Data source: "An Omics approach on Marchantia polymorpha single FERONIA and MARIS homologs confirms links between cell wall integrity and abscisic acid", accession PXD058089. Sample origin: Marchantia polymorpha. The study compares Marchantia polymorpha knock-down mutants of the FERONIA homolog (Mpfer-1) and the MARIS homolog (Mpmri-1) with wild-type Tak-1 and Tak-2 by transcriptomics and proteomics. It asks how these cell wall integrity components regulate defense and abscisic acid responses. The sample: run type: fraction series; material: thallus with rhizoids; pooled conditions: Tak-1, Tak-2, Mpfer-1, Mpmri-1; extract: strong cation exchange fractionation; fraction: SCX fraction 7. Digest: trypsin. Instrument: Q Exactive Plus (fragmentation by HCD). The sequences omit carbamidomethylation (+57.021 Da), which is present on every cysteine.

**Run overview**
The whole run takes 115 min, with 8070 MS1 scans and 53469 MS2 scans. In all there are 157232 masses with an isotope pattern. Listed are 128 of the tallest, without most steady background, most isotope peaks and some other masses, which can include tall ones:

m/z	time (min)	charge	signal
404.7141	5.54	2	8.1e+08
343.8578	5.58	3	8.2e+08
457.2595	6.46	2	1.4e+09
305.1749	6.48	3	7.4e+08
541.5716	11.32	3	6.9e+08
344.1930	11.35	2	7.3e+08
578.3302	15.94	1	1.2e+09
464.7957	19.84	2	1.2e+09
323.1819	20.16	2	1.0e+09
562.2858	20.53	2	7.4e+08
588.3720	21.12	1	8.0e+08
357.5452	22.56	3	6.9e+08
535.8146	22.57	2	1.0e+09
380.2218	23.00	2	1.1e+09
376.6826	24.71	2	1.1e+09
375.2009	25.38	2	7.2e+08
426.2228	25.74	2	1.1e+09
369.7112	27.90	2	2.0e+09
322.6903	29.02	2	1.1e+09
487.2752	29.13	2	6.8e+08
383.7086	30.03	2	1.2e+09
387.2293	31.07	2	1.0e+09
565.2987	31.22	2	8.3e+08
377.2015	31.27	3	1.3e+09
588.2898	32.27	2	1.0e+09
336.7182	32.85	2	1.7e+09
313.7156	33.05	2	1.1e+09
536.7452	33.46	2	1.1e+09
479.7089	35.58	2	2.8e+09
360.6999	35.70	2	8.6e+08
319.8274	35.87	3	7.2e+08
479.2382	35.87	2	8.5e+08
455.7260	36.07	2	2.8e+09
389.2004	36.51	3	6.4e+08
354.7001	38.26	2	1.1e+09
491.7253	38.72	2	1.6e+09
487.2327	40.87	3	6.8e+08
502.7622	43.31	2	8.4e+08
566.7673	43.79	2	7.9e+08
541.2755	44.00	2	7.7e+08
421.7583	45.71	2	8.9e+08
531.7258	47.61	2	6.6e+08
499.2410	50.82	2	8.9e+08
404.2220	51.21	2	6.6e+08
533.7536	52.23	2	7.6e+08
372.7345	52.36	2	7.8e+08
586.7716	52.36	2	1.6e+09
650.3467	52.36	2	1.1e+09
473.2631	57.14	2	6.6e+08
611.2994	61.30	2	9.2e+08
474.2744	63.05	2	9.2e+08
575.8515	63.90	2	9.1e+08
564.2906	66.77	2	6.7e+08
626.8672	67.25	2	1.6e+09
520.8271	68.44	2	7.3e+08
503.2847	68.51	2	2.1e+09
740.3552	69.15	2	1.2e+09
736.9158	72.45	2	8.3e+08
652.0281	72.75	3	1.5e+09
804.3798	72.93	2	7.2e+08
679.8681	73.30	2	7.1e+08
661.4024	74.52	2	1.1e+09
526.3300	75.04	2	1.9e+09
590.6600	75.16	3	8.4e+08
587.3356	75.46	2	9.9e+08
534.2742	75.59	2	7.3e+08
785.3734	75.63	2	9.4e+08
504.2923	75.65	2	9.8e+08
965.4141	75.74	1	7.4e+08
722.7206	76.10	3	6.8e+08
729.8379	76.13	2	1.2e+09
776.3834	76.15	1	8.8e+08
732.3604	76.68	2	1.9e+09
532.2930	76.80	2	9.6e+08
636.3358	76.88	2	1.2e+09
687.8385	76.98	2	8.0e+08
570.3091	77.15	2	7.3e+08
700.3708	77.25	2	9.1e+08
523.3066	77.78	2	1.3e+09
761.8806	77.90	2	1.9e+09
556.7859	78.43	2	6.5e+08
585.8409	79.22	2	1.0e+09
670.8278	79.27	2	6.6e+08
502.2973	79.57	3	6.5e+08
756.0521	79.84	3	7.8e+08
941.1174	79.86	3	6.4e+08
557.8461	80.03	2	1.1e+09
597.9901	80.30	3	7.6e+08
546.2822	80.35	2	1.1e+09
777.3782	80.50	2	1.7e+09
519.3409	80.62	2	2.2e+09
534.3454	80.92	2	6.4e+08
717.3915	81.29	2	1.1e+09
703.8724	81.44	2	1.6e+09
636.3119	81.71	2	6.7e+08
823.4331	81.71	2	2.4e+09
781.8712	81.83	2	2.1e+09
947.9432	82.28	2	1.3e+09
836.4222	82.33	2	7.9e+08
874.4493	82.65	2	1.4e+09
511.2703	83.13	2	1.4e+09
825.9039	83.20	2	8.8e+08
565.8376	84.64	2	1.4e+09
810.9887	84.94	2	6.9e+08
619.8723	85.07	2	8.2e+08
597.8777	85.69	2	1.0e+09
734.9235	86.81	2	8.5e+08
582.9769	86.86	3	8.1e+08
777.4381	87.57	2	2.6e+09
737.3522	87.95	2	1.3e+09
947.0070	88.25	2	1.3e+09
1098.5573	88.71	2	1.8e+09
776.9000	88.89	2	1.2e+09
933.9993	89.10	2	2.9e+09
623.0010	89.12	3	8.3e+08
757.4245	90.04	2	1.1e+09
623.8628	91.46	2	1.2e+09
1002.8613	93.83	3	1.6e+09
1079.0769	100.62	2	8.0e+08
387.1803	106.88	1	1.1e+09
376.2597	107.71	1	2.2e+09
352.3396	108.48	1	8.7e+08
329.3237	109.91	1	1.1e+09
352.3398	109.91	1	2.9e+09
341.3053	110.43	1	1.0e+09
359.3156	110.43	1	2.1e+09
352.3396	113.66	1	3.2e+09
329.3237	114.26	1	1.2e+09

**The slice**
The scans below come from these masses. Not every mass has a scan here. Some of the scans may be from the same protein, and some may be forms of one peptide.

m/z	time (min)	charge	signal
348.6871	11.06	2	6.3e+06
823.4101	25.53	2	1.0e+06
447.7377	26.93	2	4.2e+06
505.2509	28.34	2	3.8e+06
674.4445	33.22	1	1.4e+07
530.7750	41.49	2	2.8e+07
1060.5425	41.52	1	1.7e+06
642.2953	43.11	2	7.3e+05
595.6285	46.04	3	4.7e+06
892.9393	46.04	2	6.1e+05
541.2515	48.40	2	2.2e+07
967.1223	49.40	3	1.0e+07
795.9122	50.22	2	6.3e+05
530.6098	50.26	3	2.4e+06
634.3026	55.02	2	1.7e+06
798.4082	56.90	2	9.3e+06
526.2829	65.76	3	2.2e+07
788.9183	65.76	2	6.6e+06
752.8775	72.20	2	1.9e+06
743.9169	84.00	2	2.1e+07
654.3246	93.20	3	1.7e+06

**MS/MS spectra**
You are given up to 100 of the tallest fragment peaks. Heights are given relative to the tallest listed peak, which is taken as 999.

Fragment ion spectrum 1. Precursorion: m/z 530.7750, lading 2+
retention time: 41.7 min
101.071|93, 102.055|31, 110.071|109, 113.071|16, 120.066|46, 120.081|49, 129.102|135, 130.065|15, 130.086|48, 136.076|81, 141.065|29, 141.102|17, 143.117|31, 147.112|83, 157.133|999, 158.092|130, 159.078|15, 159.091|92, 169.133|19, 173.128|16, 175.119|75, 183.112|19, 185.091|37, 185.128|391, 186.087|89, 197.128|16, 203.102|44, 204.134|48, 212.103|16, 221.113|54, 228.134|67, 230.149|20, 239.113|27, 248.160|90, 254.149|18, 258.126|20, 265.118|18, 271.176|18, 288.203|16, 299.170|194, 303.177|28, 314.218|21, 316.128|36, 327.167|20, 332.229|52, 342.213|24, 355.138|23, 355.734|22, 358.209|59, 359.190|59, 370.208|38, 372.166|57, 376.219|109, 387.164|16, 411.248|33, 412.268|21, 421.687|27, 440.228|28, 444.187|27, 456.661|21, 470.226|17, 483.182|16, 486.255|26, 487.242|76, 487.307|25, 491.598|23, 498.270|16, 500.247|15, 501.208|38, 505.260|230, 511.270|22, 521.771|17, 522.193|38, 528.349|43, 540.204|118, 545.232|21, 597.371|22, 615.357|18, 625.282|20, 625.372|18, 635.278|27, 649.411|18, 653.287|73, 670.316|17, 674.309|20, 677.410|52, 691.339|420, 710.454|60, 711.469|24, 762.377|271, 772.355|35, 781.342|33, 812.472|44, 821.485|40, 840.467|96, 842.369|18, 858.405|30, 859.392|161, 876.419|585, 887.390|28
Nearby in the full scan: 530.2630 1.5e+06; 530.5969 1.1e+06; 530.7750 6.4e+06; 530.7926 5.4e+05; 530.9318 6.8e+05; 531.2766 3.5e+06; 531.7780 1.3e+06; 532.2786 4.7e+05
Ions assigned:
101.071,imm(Q)
102.055,imm(E)
129.102,y1-18
130.086,y1-17
147.112,y1
157.133,a2
158.092,internal-NA-28
159.091,imm(W)
185.128,b2
186.087,internal-NA
228.134,internal-LN
230.149,y2-18
248.160,y2
271.176,a3
299.170,b3
316.128,internal-WE
342.213,a4
358.209,y3-18
359.190,y3-17
370.208,b4
372.166,internal-NAW
376.219,y3
387.164,internal-AWE
444.187,internal-WEQ
486.255,y8-18^2+
501.208,internal-NAWE
505.260,y4
521.771,precursor-18^2+
545.232,internal-WEQT
674.309,y5-17
691.339,y5
762.377,y6
858.405,y7-18
859.392,y7-17
876.419,y7
Peptide call: ALNAWEQTK, near certain, 99%

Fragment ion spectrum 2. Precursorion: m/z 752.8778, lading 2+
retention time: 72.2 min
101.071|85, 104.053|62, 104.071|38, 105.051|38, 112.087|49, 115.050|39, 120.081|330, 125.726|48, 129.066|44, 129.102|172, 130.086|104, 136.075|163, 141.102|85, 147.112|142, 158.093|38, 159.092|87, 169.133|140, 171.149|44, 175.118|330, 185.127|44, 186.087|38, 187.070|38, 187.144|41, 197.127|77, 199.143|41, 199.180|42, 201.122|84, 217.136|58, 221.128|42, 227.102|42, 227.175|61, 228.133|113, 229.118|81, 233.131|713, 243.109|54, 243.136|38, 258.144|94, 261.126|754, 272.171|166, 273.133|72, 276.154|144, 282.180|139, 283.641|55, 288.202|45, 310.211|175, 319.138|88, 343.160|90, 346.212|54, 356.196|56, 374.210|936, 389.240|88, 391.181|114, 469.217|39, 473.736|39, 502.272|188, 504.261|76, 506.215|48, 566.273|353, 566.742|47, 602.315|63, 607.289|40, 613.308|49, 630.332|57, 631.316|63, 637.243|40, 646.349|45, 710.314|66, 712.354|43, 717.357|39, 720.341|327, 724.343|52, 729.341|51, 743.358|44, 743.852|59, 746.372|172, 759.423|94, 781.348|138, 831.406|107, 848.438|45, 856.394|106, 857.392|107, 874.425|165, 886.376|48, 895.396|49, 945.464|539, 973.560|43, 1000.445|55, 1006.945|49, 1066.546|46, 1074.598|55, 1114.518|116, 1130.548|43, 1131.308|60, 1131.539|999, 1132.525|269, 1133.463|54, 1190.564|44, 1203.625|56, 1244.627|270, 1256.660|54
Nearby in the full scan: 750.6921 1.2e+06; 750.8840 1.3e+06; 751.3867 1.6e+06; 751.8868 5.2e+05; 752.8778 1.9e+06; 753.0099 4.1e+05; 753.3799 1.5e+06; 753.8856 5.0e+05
Ions assigned:
101.071,imm(Q)
104.053,imm(M)
129.102,y1-18
130.086,y1-17
147.112,y1
159.092,imm(W)
197.127,b2-64
199.180,internal-LI-28
201.122,internal-LD-28
227.175,internal-LI
229.118,internal-LD
233.131,a2
243.109,internal-QN
258.144,y2-18
261.126,b2
276.154,y2
310.211,b3-64
346.212,a3
356.196,b3-18
374.210,b3
391.181,y3
504.261,y4
566.273,y9^2+
613.308,b5-18
631.316,b5
729.341,y6-17
746.372,y6
856.394,b7-17
857.392,y7-17
874.425,y7
945.464,y8
1114.518,y9-17
1131.539,y9
1244.627,y10
Peptide call: M[Oxidation]LIWAQNQLDEK, near certain, 99%

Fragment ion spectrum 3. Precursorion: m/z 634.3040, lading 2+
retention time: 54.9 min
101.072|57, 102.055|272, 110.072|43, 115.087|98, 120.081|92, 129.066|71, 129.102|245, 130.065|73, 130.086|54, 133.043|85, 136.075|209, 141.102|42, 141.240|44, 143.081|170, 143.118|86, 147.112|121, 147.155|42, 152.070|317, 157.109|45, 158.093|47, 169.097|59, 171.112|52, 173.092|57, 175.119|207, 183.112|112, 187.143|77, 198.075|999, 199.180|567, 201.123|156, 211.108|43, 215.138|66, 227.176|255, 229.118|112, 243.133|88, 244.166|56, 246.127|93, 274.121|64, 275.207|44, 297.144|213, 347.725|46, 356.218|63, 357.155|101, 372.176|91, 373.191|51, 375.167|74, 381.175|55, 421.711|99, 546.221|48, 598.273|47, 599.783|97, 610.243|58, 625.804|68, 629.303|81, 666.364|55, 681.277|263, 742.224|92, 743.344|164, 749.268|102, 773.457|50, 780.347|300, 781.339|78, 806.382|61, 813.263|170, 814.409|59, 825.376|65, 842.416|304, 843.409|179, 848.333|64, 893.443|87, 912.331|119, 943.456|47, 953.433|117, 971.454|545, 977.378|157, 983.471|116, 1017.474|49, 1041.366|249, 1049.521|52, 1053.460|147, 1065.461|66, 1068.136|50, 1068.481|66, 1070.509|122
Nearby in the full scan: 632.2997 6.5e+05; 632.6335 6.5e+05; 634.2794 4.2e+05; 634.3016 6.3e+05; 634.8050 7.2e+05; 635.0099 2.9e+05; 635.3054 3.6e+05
Ions assigned:
133.043,imm(C(cam))
157.109,y1-18
158.093,y1-17
175.119,y1
187.143,a2
215.138,b2
357.155,b3-18
375.167,b3
610.243,y5
681.277,y6
780.347,y7
893.443,y8
1053.460,y9
Peptide call: LTCLVACGSMR, very likely, 90%

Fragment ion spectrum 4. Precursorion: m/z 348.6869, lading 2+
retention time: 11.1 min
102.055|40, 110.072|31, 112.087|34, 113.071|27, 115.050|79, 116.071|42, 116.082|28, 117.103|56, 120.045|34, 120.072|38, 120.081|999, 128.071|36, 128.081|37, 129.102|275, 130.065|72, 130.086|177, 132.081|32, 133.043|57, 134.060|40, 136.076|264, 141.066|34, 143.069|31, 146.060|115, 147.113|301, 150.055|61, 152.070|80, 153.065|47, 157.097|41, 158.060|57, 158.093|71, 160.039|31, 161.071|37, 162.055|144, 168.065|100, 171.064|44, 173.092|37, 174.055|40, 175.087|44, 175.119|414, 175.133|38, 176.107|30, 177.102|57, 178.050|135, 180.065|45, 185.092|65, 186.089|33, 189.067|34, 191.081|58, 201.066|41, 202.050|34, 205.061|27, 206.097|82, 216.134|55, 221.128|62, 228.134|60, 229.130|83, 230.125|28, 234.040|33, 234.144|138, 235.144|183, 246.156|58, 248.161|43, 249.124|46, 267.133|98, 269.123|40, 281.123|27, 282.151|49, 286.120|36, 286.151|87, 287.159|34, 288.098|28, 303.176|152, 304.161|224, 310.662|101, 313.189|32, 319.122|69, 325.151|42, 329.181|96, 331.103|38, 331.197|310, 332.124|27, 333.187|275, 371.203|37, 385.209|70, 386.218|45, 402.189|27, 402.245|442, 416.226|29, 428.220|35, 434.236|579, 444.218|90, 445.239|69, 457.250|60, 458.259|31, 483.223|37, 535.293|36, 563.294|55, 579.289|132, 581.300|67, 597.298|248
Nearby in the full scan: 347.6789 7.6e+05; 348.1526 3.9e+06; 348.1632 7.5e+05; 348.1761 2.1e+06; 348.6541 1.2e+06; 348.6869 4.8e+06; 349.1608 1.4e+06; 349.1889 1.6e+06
Ions assigned: no ion series assigned
Peptide call: none found

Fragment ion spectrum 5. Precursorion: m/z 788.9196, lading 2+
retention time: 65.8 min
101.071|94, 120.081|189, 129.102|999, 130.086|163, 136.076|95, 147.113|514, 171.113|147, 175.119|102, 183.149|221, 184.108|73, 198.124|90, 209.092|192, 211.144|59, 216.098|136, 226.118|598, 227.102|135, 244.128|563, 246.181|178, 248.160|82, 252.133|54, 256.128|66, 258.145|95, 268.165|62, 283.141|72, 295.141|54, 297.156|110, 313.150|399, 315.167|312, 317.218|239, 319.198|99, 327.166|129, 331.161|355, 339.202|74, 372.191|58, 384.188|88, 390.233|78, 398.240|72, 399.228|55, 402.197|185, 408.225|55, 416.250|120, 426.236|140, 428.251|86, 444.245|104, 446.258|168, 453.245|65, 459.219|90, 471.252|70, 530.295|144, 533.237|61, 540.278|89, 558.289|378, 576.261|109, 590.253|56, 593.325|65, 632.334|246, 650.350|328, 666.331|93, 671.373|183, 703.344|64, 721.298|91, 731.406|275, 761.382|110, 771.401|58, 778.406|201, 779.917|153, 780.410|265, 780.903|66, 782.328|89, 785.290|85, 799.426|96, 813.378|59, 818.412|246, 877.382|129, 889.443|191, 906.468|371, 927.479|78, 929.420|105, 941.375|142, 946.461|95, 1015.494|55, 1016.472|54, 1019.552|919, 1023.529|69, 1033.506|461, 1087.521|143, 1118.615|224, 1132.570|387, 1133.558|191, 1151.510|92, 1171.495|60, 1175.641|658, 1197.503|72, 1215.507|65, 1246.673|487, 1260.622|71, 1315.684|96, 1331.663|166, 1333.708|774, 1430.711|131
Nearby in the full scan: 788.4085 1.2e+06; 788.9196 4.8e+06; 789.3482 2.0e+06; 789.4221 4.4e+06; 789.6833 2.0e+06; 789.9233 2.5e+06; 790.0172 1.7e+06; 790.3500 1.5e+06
Ions assigned:
101.071,imm(Q)
120.081,imm(F)
129.102,y1-18
130.086,y1-17
147.113,y1
171.113,internal-AV
216.098,internal-SAG
226.118,b2-18
227.102,b2-17
244.128,b2
246.181,y2
313.150,b3-18
315.167,internal-SAGV
317.218,y3
331.161,b3
384.188,b4-18
398.240,internal-GVLQ
402.197,b4
428.251,y4-18
446.258,y4
459.219,b5
530.295,a6
540.278,b6-18
558.289,b6
593.325,y5
632.334,y6-18
650.350,y6
666.331,b13^2+
671.373,b7
731.406,y14^2+
761.382,y7-17
778.406,y7
779.917,precursor-18^2+
780.410,precursor-17^2+
799.426,b8
889.443,y8-17
906.468,y8
927.479,b9
1019.552,y9
1118.615,y10
1175.641,y11
1246.673,y12
1260.622,b12
1331.663,b13
1333.708,y13
1430.711,b14
Peptide call: DKSAGVLQQGFEAVK, near certain, 99%
Likely interfering peptide: DMAVHGGNFQGTPIGVSM[Oxidation]DNM[Oxidation]R (3+, m/z 789.35): y1 175.119, b8 782.328, y6 785.290, y8 941.375, y10 1151.510

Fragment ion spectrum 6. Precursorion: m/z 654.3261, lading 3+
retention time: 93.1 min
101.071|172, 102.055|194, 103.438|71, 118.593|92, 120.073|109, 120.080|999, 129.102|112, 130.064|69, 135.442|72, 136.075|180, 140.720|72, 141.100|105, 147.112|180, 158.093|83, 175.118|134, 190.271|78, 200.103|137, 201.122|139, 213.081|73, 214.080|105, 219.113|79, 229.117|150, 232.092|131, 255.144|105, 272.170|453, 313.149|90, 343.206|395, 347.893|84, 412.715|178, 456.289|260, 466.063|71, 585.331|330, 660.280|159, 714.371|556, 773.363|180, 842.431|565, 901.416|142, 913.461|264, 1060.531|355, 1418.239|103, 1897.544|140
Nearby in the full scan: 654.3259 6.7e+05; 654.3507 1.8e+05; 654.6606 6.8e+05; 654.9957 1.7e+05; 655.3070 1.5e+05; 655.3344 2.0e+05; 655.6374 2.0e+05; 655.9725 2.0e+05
Ions assigned:
101.071,imm(Q)
102.055,imm(E)
120.080,imm(F)
158.093,y1-17
175.118,y1
200.103,internal-AQ
201.122,internal-VE-28
214.080,b3-18
219.113,internal-FA
229.117,internal-VE
232.092,b3
255.144,y2-17
272.170,y2
313.149,b4-18
343.206,y3
412.715,y7-18^2+
456.289,y4
585.331,y5
660.280,b7
714.371,y6
773.363,b8
842.431,y7
901.416,b9
913.461,y8
1060.531,y9
Peptide call: SGSVEEALQFAQEELAPR, near certain, 99%

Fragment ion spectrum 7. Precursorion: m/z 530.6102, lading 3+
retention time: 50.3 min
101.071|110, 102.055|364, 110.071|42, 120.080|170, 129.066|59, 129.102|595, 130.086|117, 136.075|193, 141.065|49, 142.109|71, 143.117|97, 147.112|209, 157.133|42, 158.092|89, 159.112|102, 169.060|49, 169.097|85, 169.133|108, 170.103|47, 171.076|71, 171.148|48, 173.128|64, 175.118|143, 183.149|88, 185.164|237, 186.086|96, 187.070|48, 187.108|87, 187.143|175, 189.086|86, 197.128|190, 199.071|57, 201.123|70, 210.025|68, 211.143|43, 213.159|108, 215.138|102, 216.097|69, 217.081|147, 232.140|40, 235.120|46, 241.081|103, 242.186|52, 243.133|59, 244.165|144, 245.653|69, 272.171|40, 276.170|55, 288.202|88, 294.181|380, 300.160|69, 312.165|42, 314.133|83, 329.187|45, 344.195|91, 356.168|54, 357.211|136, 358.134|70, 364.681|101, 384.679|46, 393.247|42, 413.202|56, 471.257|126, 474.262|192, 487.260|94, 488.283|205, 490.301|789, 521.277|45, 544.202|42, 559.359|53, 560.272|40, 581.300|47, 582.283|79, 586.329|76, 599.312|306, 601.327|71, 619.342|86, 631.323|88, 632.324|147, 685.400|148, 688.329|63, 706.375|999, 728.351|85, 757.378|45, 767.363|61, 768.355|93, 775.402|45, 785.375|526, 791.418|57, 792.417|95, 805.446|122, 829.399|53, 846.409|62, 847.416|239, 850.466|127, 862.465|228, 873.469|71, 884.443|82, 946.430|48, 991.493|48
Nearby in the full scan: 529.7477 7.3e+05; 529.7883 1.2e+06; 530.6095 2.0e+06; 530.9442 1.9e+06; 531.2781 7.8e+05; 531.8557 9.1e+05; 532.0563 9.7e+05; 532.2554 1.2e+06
Ions assigned:
101.071,imm(Q)
102.055,imm(E)
120.080,imm(F)
129.102,y1-18
130.086,y1-17
147.112,y1
158.092,internal-GQ-28
159.112,internal-VS-28
169.060,internal-EG-18
169.097,internal-VS-18
170.103,b3-18^2+
186.086,internal-GQ
187.070,internal-EG
187.108,internal-VS
189.086,internal-SE-28
197.128,y3^2+
199.071,internal-SE-18
217.081,internal-SE
242.186,b2
245.653,y4^2+
276.170,y2-18
294.181,y2
300.160,b6^2+
314.133,internal-SEP
344.195,internal-PVF
356.168,b7-17^2+
357.211,b3
358.134,internal-DGGQ
364.681,b7^2+
384.679,b8-17^2+
393.247,y3
413.202,internal-VSEP
471.257,b5
490.301,y4
581.300,b6-18
582.283,b6-17
599.312,b6
601.327,y5-18
619.342,y5
706.375,y6
728.351,b7
757.378,a8
767.363,b8-18
768.355,b8-17
785.375,b8
805.446,y7
862.465,y8
884.443,b9
Peptide call: KLDGGQEGVSEPVFK, near certain, 99%

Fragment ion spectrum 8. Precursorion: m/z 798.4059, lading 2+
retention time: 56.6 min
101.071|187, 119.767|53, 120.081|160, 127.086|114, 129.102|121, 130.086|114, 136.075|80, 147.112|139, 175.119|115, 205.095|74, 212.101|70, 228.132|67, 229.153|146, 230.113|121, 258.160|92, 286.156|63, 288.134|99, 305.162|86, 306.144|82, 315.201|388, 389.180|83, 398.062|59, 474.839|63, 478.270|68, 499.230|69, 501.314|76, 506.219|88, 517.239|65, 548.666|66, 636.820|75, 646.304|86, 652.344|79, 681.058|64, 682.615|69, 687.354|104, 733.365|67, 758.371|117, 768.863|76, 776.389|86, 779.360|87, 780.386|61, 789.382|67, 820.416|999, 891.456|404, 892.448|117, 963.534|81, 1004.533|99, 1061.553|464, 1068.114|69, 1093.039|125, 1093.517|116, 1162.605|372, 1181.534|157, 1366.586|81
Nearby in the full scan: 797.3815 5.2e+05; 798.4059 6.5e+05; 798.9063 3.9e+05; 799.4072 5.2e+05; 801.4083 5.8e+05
Ions assigned:
101.071,imm(Q)
120.081,imm(F)
129.102,y1-18
130.086,y1-17
136.075,imm(Y)
147.112,y1
205.095,b2
212.101,internal-TQ-18
230.113,internal-TQ
288.134,b3-18
306.144,b3
315.201,y3
478.270,y4
506.219,internal-PGSTY
517.239,b5-18
758.371,b8-18
776.389,b8
820.416,y8
891.456,y9
1004.533,y10
1061.553,y11
1162.605,y12
Peptide call: FGTQTGLAPGSTYPAK, near certain, 99%

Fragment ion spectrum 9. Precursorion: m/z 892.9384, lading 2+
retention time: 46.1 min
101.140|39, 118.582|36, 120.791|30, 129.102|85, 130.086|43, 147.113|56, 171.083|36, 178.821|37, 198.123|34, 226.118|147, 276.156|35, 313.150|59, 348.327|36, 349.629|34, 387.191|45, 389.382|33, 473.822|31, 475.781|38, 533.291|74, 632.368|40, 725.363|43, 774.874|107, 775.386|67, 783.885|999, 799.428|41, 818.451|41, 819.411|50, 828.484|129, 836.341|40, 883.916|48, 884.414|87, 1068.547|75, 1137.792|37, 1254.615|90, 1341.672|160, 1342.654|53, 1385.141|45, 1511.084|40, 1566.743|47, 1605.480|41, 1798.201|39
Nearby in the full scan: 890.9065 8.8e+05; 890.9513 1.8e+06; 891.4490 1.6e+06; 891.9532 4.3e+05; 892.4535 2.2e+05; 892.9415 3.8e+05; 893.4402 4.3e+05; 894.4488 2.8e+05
Ions assigned:
129.102,y1-18
130.086,y1-17
147.113,y1
198.123,internal-PQ-28
226.118,internal-PQ
276.156,y2
313.150,internal-PQS
387.191,y3-18
533.291,y4
632.368,y5
774.874,y14-18^2+
775.386,y14-17^2+
783.885,y14^2+
818.451,y7
819.411,y15^2+
883.916,precursor-18^2+
884.414,precursor-17^2+
1068.547,y9
1254.615,y11
1341.672,y12
1566.743,y14
Peptide call: FAPQSGESYSVVKEEK, near certain, 99%

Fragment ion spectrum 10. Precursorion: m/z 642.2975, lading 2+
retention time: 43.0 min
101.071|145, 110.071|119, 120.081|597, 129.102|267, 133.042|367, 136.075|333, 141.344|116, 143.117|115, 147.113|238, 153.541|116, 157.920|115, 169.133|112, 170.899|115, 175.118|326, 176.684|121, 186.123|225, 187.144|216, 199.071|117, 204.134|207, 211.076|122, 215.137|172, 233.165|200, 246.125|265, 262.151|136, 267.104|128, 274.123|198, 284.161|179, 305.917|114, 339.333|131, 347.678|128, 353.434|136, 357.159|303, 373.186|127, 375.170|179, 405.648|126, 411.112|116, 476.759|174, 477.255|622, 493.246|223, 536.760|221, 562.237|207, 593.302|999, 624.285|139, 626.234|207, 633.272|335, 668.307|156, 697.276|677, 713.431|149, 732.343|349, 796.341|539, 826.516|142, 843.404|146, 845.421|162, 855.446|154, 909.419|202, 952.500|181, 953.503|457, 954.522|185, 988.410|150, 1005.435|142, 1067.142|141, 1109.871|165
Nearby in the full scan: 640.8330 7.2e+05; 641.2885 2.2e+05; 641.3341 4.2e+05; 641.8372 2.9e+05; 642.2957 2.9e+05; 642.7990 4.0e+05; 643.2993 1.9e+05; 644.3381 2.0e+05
Against scan 3, this peptide measures about 15.99 Da heavier. Recurring here: that scan's b2, b3 and y1. Shifted by that mass: scan 3's y5 to 626.234, y6 to 697.276, y7 to 796.341, y8 to 909.419.
Ions assigned:
133.042,imm(C(cam))
175.118,y1
187.144,a2
215.137,b2
357.159,b3-18
373.186,internal-CLV
375.170,b3
562.237,y5-64
626.234,y5
633.272,y6-64
697.276,y6
732.343,y7-64
796.341,y7
909.419,y8
Peptide call: LTCLVACGSM[Oxidation]R, very likely, 85%

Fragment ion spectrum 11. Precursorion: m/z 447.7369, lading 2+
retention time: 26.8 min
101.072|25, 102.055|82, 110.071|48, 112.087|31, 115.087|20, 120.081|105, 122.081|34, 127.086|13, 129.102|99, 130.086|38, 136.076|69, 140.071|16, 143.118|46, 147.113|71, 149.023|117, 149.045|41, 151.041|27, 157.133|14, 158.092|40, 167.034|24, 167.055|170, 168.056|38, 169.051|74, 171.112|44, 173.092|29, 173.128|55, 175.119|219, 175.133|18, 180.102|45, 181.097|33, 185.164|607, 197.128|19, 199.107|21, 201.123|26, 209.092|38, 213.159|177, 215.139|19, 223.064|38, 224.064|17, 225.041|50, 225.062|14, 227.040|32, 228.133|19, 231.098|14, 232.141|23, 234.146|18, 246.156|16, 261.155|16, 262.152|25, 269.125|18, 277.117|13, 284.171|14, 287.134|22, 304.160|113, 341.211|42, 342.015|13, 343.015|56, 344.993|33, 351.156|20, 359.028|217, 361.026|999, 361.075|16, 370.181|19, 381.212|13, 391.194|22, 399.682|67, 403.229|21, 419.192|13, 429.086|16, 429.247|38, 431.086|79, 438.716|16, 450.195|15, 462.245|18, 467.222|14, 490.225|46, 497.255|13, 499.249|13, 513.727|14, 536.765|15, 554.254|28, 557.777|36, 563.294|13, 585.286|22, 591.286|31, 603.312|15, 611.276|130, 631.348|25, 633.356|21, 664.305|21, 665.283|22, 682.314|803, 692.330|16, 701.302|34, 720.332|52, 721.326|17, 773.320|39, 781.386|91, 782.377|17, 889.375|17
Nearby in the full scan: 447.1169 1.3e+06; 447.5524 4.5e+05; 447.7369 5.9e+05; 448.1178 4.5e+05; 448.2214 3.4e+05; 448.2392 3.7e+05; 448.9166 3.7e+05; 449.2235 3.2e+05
Ions assigned:
102.055,imm(E)
112.087,imm(R-17)
136.076,imm(Y)
158.092,y1-17
175.119,y1
185.164,a2
213.159,b2
228.133,internal-VAG
287.134,y2-17
304.160,y2
391.194,y7^2+
450.195,y3-17
467.222,y3
554.254,y4
611.276,y5
664.305,y6-18
665.283,y6-17
682.314,y6
781.386,y7
Peptide call: LVAGSYER, near certain, 99%

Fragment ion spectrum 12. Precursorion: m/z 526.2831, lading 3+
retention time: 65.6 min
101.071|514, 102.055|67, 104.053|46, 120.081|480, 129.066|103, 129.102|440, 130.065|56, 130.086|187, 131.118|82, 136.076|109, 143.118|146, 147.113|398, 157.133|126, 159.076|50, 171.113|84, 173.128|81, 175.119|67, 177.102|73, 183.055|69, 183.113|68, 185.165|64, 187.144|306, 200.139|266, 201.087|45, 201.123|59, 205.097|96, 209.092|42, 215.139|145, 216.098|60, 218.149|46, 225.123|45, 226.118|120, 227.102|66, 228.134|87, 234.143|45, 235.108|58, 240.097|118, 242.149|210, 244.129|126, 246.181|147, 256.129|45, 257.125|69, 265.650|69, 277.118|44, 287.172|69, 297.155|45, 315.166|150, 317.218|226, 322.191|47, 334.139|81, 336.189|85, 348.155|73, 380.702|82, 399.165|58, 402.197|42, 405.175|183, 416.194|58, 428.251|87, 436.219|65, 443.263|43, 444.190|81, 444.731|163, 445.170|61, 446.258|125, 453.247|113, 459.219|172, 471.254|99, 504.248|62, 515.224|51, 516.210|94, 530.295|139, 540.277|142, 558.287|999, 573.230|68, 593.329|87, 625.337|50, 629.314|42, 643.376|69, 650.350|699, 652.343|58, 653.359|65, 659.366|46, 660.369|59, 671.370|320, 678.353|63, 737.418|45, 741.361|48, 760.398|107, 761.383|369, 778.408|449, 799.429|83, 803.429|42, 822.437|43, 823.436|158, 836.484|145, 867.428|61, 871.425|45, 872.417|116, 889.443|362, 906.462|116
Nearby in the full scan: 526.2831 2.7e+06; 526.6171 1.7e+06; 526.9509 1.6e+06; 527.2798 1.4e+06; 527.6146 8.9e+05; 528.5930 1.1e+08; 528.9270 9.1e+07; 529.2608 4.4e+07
The same neutral mass as scan 5, at another charge and at about the same time. Recurring here: that scan's y1, y2, y3, y4, y5, y6, y7 and y8.
Ions assigned:
101.071,imm(Q)
102.055,imm(E)
120.081,imm(F)
129.066,internal-AG
129.102,y1-18
130.086,y1-17
143.118,internal-AV-28
147.113,y1
159.076,internal-SA
171.113,internal-AV
177.102,internal-GF-28
201.087,internal-EA
205.097,internal-GF
216.098,internal-SAG
226.118,b2-18
227.102,b2-17
228.134,internal-AGV
242.149,internal-LQ
244.129,b2
246.181,y2
257.125,internal-QQ
277.118,internal-FE
287.172,internal-KSA
315.166,internal-SAGV
317.218,y3
334.139,internal-GFE
336.189,b7^2+
348.155,internal-FEA
380.702,y7-18^2+
402.197,b4
405.175,internal-GFEA
428.251,y4-18
444.731,y8-18^2+
446.258,y4
459.219,b5
530.295,a6
540.277,b6-18
558.287,b6
593.329,y5
643.376,a7
650.350,y6
653.359,b7-18
671.370,b7
760.398,y7-18
761.383,y7-17
778.408,y7
799.429,b8
889.443,y8-17
906.462,y8
Peptide call: DKSAGVLQQGFEAVK, near certain, 98%

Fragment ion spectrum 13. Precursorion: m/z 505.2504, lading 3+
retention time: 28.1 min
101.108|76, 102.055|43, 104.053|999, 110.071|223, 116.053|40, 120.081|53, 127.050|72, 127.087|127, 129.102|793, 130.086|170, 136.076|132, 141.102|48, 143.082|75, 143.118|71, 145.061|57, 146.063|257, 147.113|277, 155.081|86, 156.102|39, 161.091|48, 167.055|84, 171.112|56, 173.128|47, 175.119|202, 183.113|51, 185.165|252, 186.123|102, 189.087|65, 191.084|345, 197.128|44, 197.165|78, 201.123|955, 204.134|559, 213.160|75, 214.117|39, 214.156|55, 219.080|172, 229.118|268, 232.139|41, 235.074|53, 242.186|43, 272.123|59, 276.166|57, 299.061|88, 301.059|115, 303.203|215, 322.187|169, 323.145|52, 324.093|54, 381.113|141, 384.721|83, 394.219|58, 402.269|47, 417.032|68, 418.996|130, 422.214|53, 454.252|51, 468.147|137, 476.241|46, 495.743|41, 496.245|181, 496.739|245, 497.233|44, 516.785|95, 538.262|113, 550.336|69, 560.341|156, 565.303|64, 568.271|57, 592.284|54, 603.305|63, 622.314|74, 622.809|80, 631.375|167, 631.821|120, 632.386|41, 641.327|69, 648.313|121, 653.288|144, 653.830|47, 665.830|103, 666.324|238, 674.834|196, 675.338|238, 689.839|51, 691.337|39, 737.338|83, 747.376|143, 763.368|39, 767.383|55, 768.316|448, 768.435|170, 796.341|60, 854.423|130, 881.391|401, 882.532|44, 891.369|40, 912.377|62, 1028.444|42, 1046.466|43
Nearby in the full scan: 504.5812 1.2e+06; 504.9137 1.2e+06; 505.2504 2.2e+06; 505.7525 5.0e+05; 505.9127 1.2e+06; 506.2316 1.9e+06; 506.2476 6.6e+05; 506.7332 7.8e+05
Ions assigned: no ion series assigned
Peptide call: no peptide assigned

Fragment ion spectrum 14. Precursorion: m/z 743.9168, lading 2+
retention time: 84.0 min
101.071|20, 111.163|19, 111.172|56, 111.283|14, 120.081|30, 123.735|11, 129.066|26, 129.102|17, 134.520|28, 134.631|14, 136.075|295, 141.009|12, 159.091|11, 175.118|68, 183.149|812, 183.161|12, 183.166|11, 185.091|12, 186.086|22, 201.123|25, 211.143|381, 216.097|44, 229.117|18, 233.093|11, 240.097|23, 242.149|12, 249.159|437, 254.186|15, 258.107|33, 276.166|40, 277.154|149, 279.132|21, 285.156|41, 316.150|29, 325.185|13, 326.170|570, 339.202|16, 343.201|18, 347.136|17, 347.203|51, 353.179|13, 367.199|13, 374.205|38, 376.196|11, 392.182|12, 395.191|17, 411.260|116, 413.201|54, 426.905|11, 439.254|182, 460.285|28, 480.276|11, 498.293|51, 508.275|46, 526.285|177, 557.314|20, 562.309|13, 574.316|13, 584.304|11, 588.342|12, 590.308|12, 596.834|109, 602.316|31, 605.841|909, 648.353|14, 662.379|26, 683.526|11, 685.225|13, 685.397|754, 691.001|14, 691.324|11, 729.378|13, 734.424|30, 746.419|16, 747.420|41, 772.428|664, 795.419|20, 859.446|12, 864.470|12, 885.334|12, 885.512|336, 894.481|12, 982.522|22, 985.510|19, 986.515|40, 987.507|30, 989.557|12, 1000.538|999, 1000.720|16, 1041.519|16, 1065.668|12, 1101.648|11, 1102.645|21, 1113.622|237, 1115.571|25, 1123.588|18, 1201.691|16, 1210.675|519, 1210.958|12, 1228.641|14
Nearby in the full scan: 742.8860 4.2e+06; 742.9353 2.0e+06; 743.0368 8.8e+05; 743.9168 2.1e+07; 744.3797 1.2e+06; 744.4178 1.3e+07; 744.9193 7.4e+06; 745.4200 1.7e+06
Ions assigned:
101.071,imm(Q)
136.075,imm(Y)
175.118,y1
183.149,internal-LP-28
185.091,internal-SP
201.123,internal-LS
211.143,internal-LP
229.117,internal-ID
242.149,internal-QL
249.159,a2
276.166,y2
277.154,b2
316.150,internal-DLS
326.170,internal-PID
339.202,internal-PQL
343.201,y6^2+
347.203,y3
374.205,b3
413.201,internal-DLSP
439.254,internal-LPID
460.285,y4
526.285,internal-PIDLS
557.314,y10^2+
584.304,b5-18
588.342,y5
596.834,y11-18^2+
602.316,b5
605.841,y11^2+
662.379,y12^2+
685.397,y6
772.428,y7
885.512,y8
982.522,y9-18
1000.538,y9
1113.622,y10
1210.675,y11
Peptide call: YLPIDLSPQLATR, near certain, 99%

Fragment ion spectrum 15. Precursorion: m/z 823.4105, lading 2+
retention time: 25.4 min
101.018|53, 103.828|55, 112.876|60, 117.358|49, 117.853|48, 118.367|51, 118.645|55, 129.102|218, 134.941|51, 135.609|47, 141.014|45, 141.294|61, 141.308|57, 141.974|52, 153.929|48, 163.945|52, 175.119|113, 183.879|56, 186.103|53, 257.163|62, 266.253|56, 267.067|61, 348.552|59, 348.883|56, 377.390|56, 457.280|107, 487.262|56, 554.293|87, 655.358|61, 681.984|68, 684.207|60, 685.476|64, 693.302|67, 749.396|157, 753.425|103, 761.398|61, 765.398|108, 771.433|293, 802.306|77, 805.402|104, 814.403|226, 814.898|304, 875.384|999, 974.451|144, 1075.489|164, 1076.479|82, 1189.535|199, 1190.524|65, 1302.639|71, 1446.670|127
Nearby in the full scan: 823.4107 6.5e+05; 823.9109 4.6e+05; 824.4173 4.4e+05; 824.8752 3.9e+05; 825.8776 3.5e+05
Ions assigned:
175.119,y1
257.163,b3
457.280,b5
554.293,b6-17
753.425,b8-18
771.433,b8
814.403,precursor-18^2+
814.898,precursor-17^2+
875.384,y8
974.451,y9
1075.489,y10
1189.535,y11
1302.639,y12
1446.670,y14
Peptide call: KAGSLNTVPSNEEGSR, near certain, 99%

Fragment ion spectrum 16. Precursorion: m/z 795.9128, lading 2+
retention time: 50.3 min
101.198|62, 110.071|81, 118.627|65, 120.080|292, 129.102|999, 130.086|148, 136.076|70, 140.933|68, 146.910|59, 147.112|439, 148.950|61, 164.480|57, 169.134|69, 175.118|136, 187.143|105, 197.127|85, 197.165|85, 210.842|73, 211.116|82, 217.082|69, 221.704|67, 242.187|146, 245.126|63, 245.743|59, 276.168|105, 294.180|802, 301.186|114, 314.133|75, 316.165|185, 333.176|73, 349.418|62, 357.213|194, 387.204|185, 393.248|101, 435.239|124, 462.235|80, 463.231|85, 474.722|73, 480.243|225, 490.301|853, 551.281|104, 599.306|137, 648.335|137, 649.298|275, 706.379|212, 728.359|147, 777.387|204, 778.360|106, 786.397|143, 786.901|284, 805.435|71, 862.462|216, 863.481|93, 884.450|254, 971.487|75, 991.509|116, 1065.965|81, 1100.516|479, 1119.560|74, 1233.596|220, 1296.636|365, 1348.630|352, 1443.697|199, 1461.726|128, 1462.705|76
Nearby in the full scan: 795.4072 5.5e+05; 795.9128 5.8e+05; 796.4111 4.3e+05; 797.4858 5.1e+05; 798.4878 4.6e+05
Ions assigned:
120.080,imm(F)
129.102,y1-18
130.086,y1-17
147.112,y1
169.134,internal-PV-28
197.127,internal-PV
217.082,internal-SE
242.187,b2
276.168,y2-18
294.180,y2
314.133,internal-SEP
357.213,b3
393.248,y3
490.301,y4
551.281,y10-18^2+
599.306,b6
706.379,y6
728.359,b7
786.397,precursor-18^2+
786.901,precursor-17^2+
805.435,y7
862.462,y8
884.450,b9
971.487,b10
991.509,y9
1100.516,b11
1119.560,y10
1233.596,y12
1296.636,b13
1348.630,y13
1443.697,b14
1461.726,y14
Peptide call: KLDGGQEGVSEPVFK at M+1, near certain, 99%

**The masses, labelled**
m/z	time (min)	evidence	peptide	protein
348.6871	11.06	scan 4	unassigned	-
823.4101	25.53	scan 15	KAGSLNTVPSNEEGSR	Uncharacterized protein (A0A176VZT5)
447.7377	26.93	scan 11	LVAGSYER	Uncharacterized protein (A0A176VZT5)
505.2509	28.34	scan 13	unassigned	-
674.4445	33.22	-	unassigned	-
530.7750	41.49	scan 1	ALNAWEQTK	Uncharacterized protein (A0A176VJF9)
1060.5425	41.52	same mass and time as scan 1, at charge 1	ALNAWEQTK	Uncharacterized protein (A0A176VJF9)
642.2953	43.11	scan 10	LTCLVACGSM[Oxidation]R	Uncharacterized protein (A0A176VZT5)
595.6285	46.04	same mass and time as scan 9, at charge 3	FAPQSGESYSVVKEEK	Uncharacterized protein (A0A176VZT5)
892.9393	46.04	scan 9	FAPQSGESYSVVKEEK	Uncharacterized protein (A0A176VZT5)
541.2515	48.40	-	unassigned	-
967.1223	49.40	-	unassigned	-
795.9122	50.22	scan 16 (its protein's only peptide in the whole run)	KLDGGQEGVSEPVFK at M+1	U3 small nucleolar RNA-associated protein 11 (A0A176WM09) (rests on one peptide)
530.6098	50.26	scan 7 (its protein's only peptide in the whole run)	KLDGGQEGVSEPVFK	U3 small nucleolar RNA-associated protein 11 (A0A176WM09) (rests on one peptide)
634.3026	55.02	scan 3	LTCLVACGSMR	Uncharacterized protein (A0A176VZT5)
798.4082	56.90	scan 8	FGTQTGLAPGSTYPAK	Legume lectin domain-containing protein (A0AAF6B358)
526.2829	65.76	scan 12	DKSAGVLQQGFEAVK	Uncharacterized protein (A0A176VJF9)
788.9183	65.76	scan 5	DKSAGVLQQGFEAVK	Uncharacterized protein (A0A176VJF9)
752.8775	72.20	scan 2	M[Oxidation]LIWAQNQLDEK	CTLH domain-containing protein (A0AAF6BSA6)
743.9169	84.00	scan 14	YLPIDLSPQLATR	Legume lectin domain-containing protein (A0AAF6B358)
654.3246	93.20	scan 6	SGSVEEALQFAQEELAPR	CTLH domain-containing protein (A0AAF6BSA6)

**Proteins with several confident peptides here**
- Scans 1, 5 and 12: 2 peptides of Uncharacterized protein (AXG93_4698s1110, A0A176VJF9). These scans cover residues 69-77 and 195-209 of its 227 residues.
- Scans 2 and 6: 2 peptides of CTLH domain-containing protein (Mp_6g15330, A0AAF6BSA6). These scans cover residues 113-130 and 196-207 of its 226 residues.
- Scans 3, 9, 10, 11 and 15: 4 peptides of Uncharacterized protein (AXG93_3040s1360, A0A176VZT5). These scans cover residues 3-10, 172-187 and 310-336 of its 401 residues.
- Scans 8 and 14: 2 peptides of Legume lectin domain-containing protein (Mp_3g21190, A0AAF6B358). These scans cover residues 167-182 and 198-210 of its 228 residues.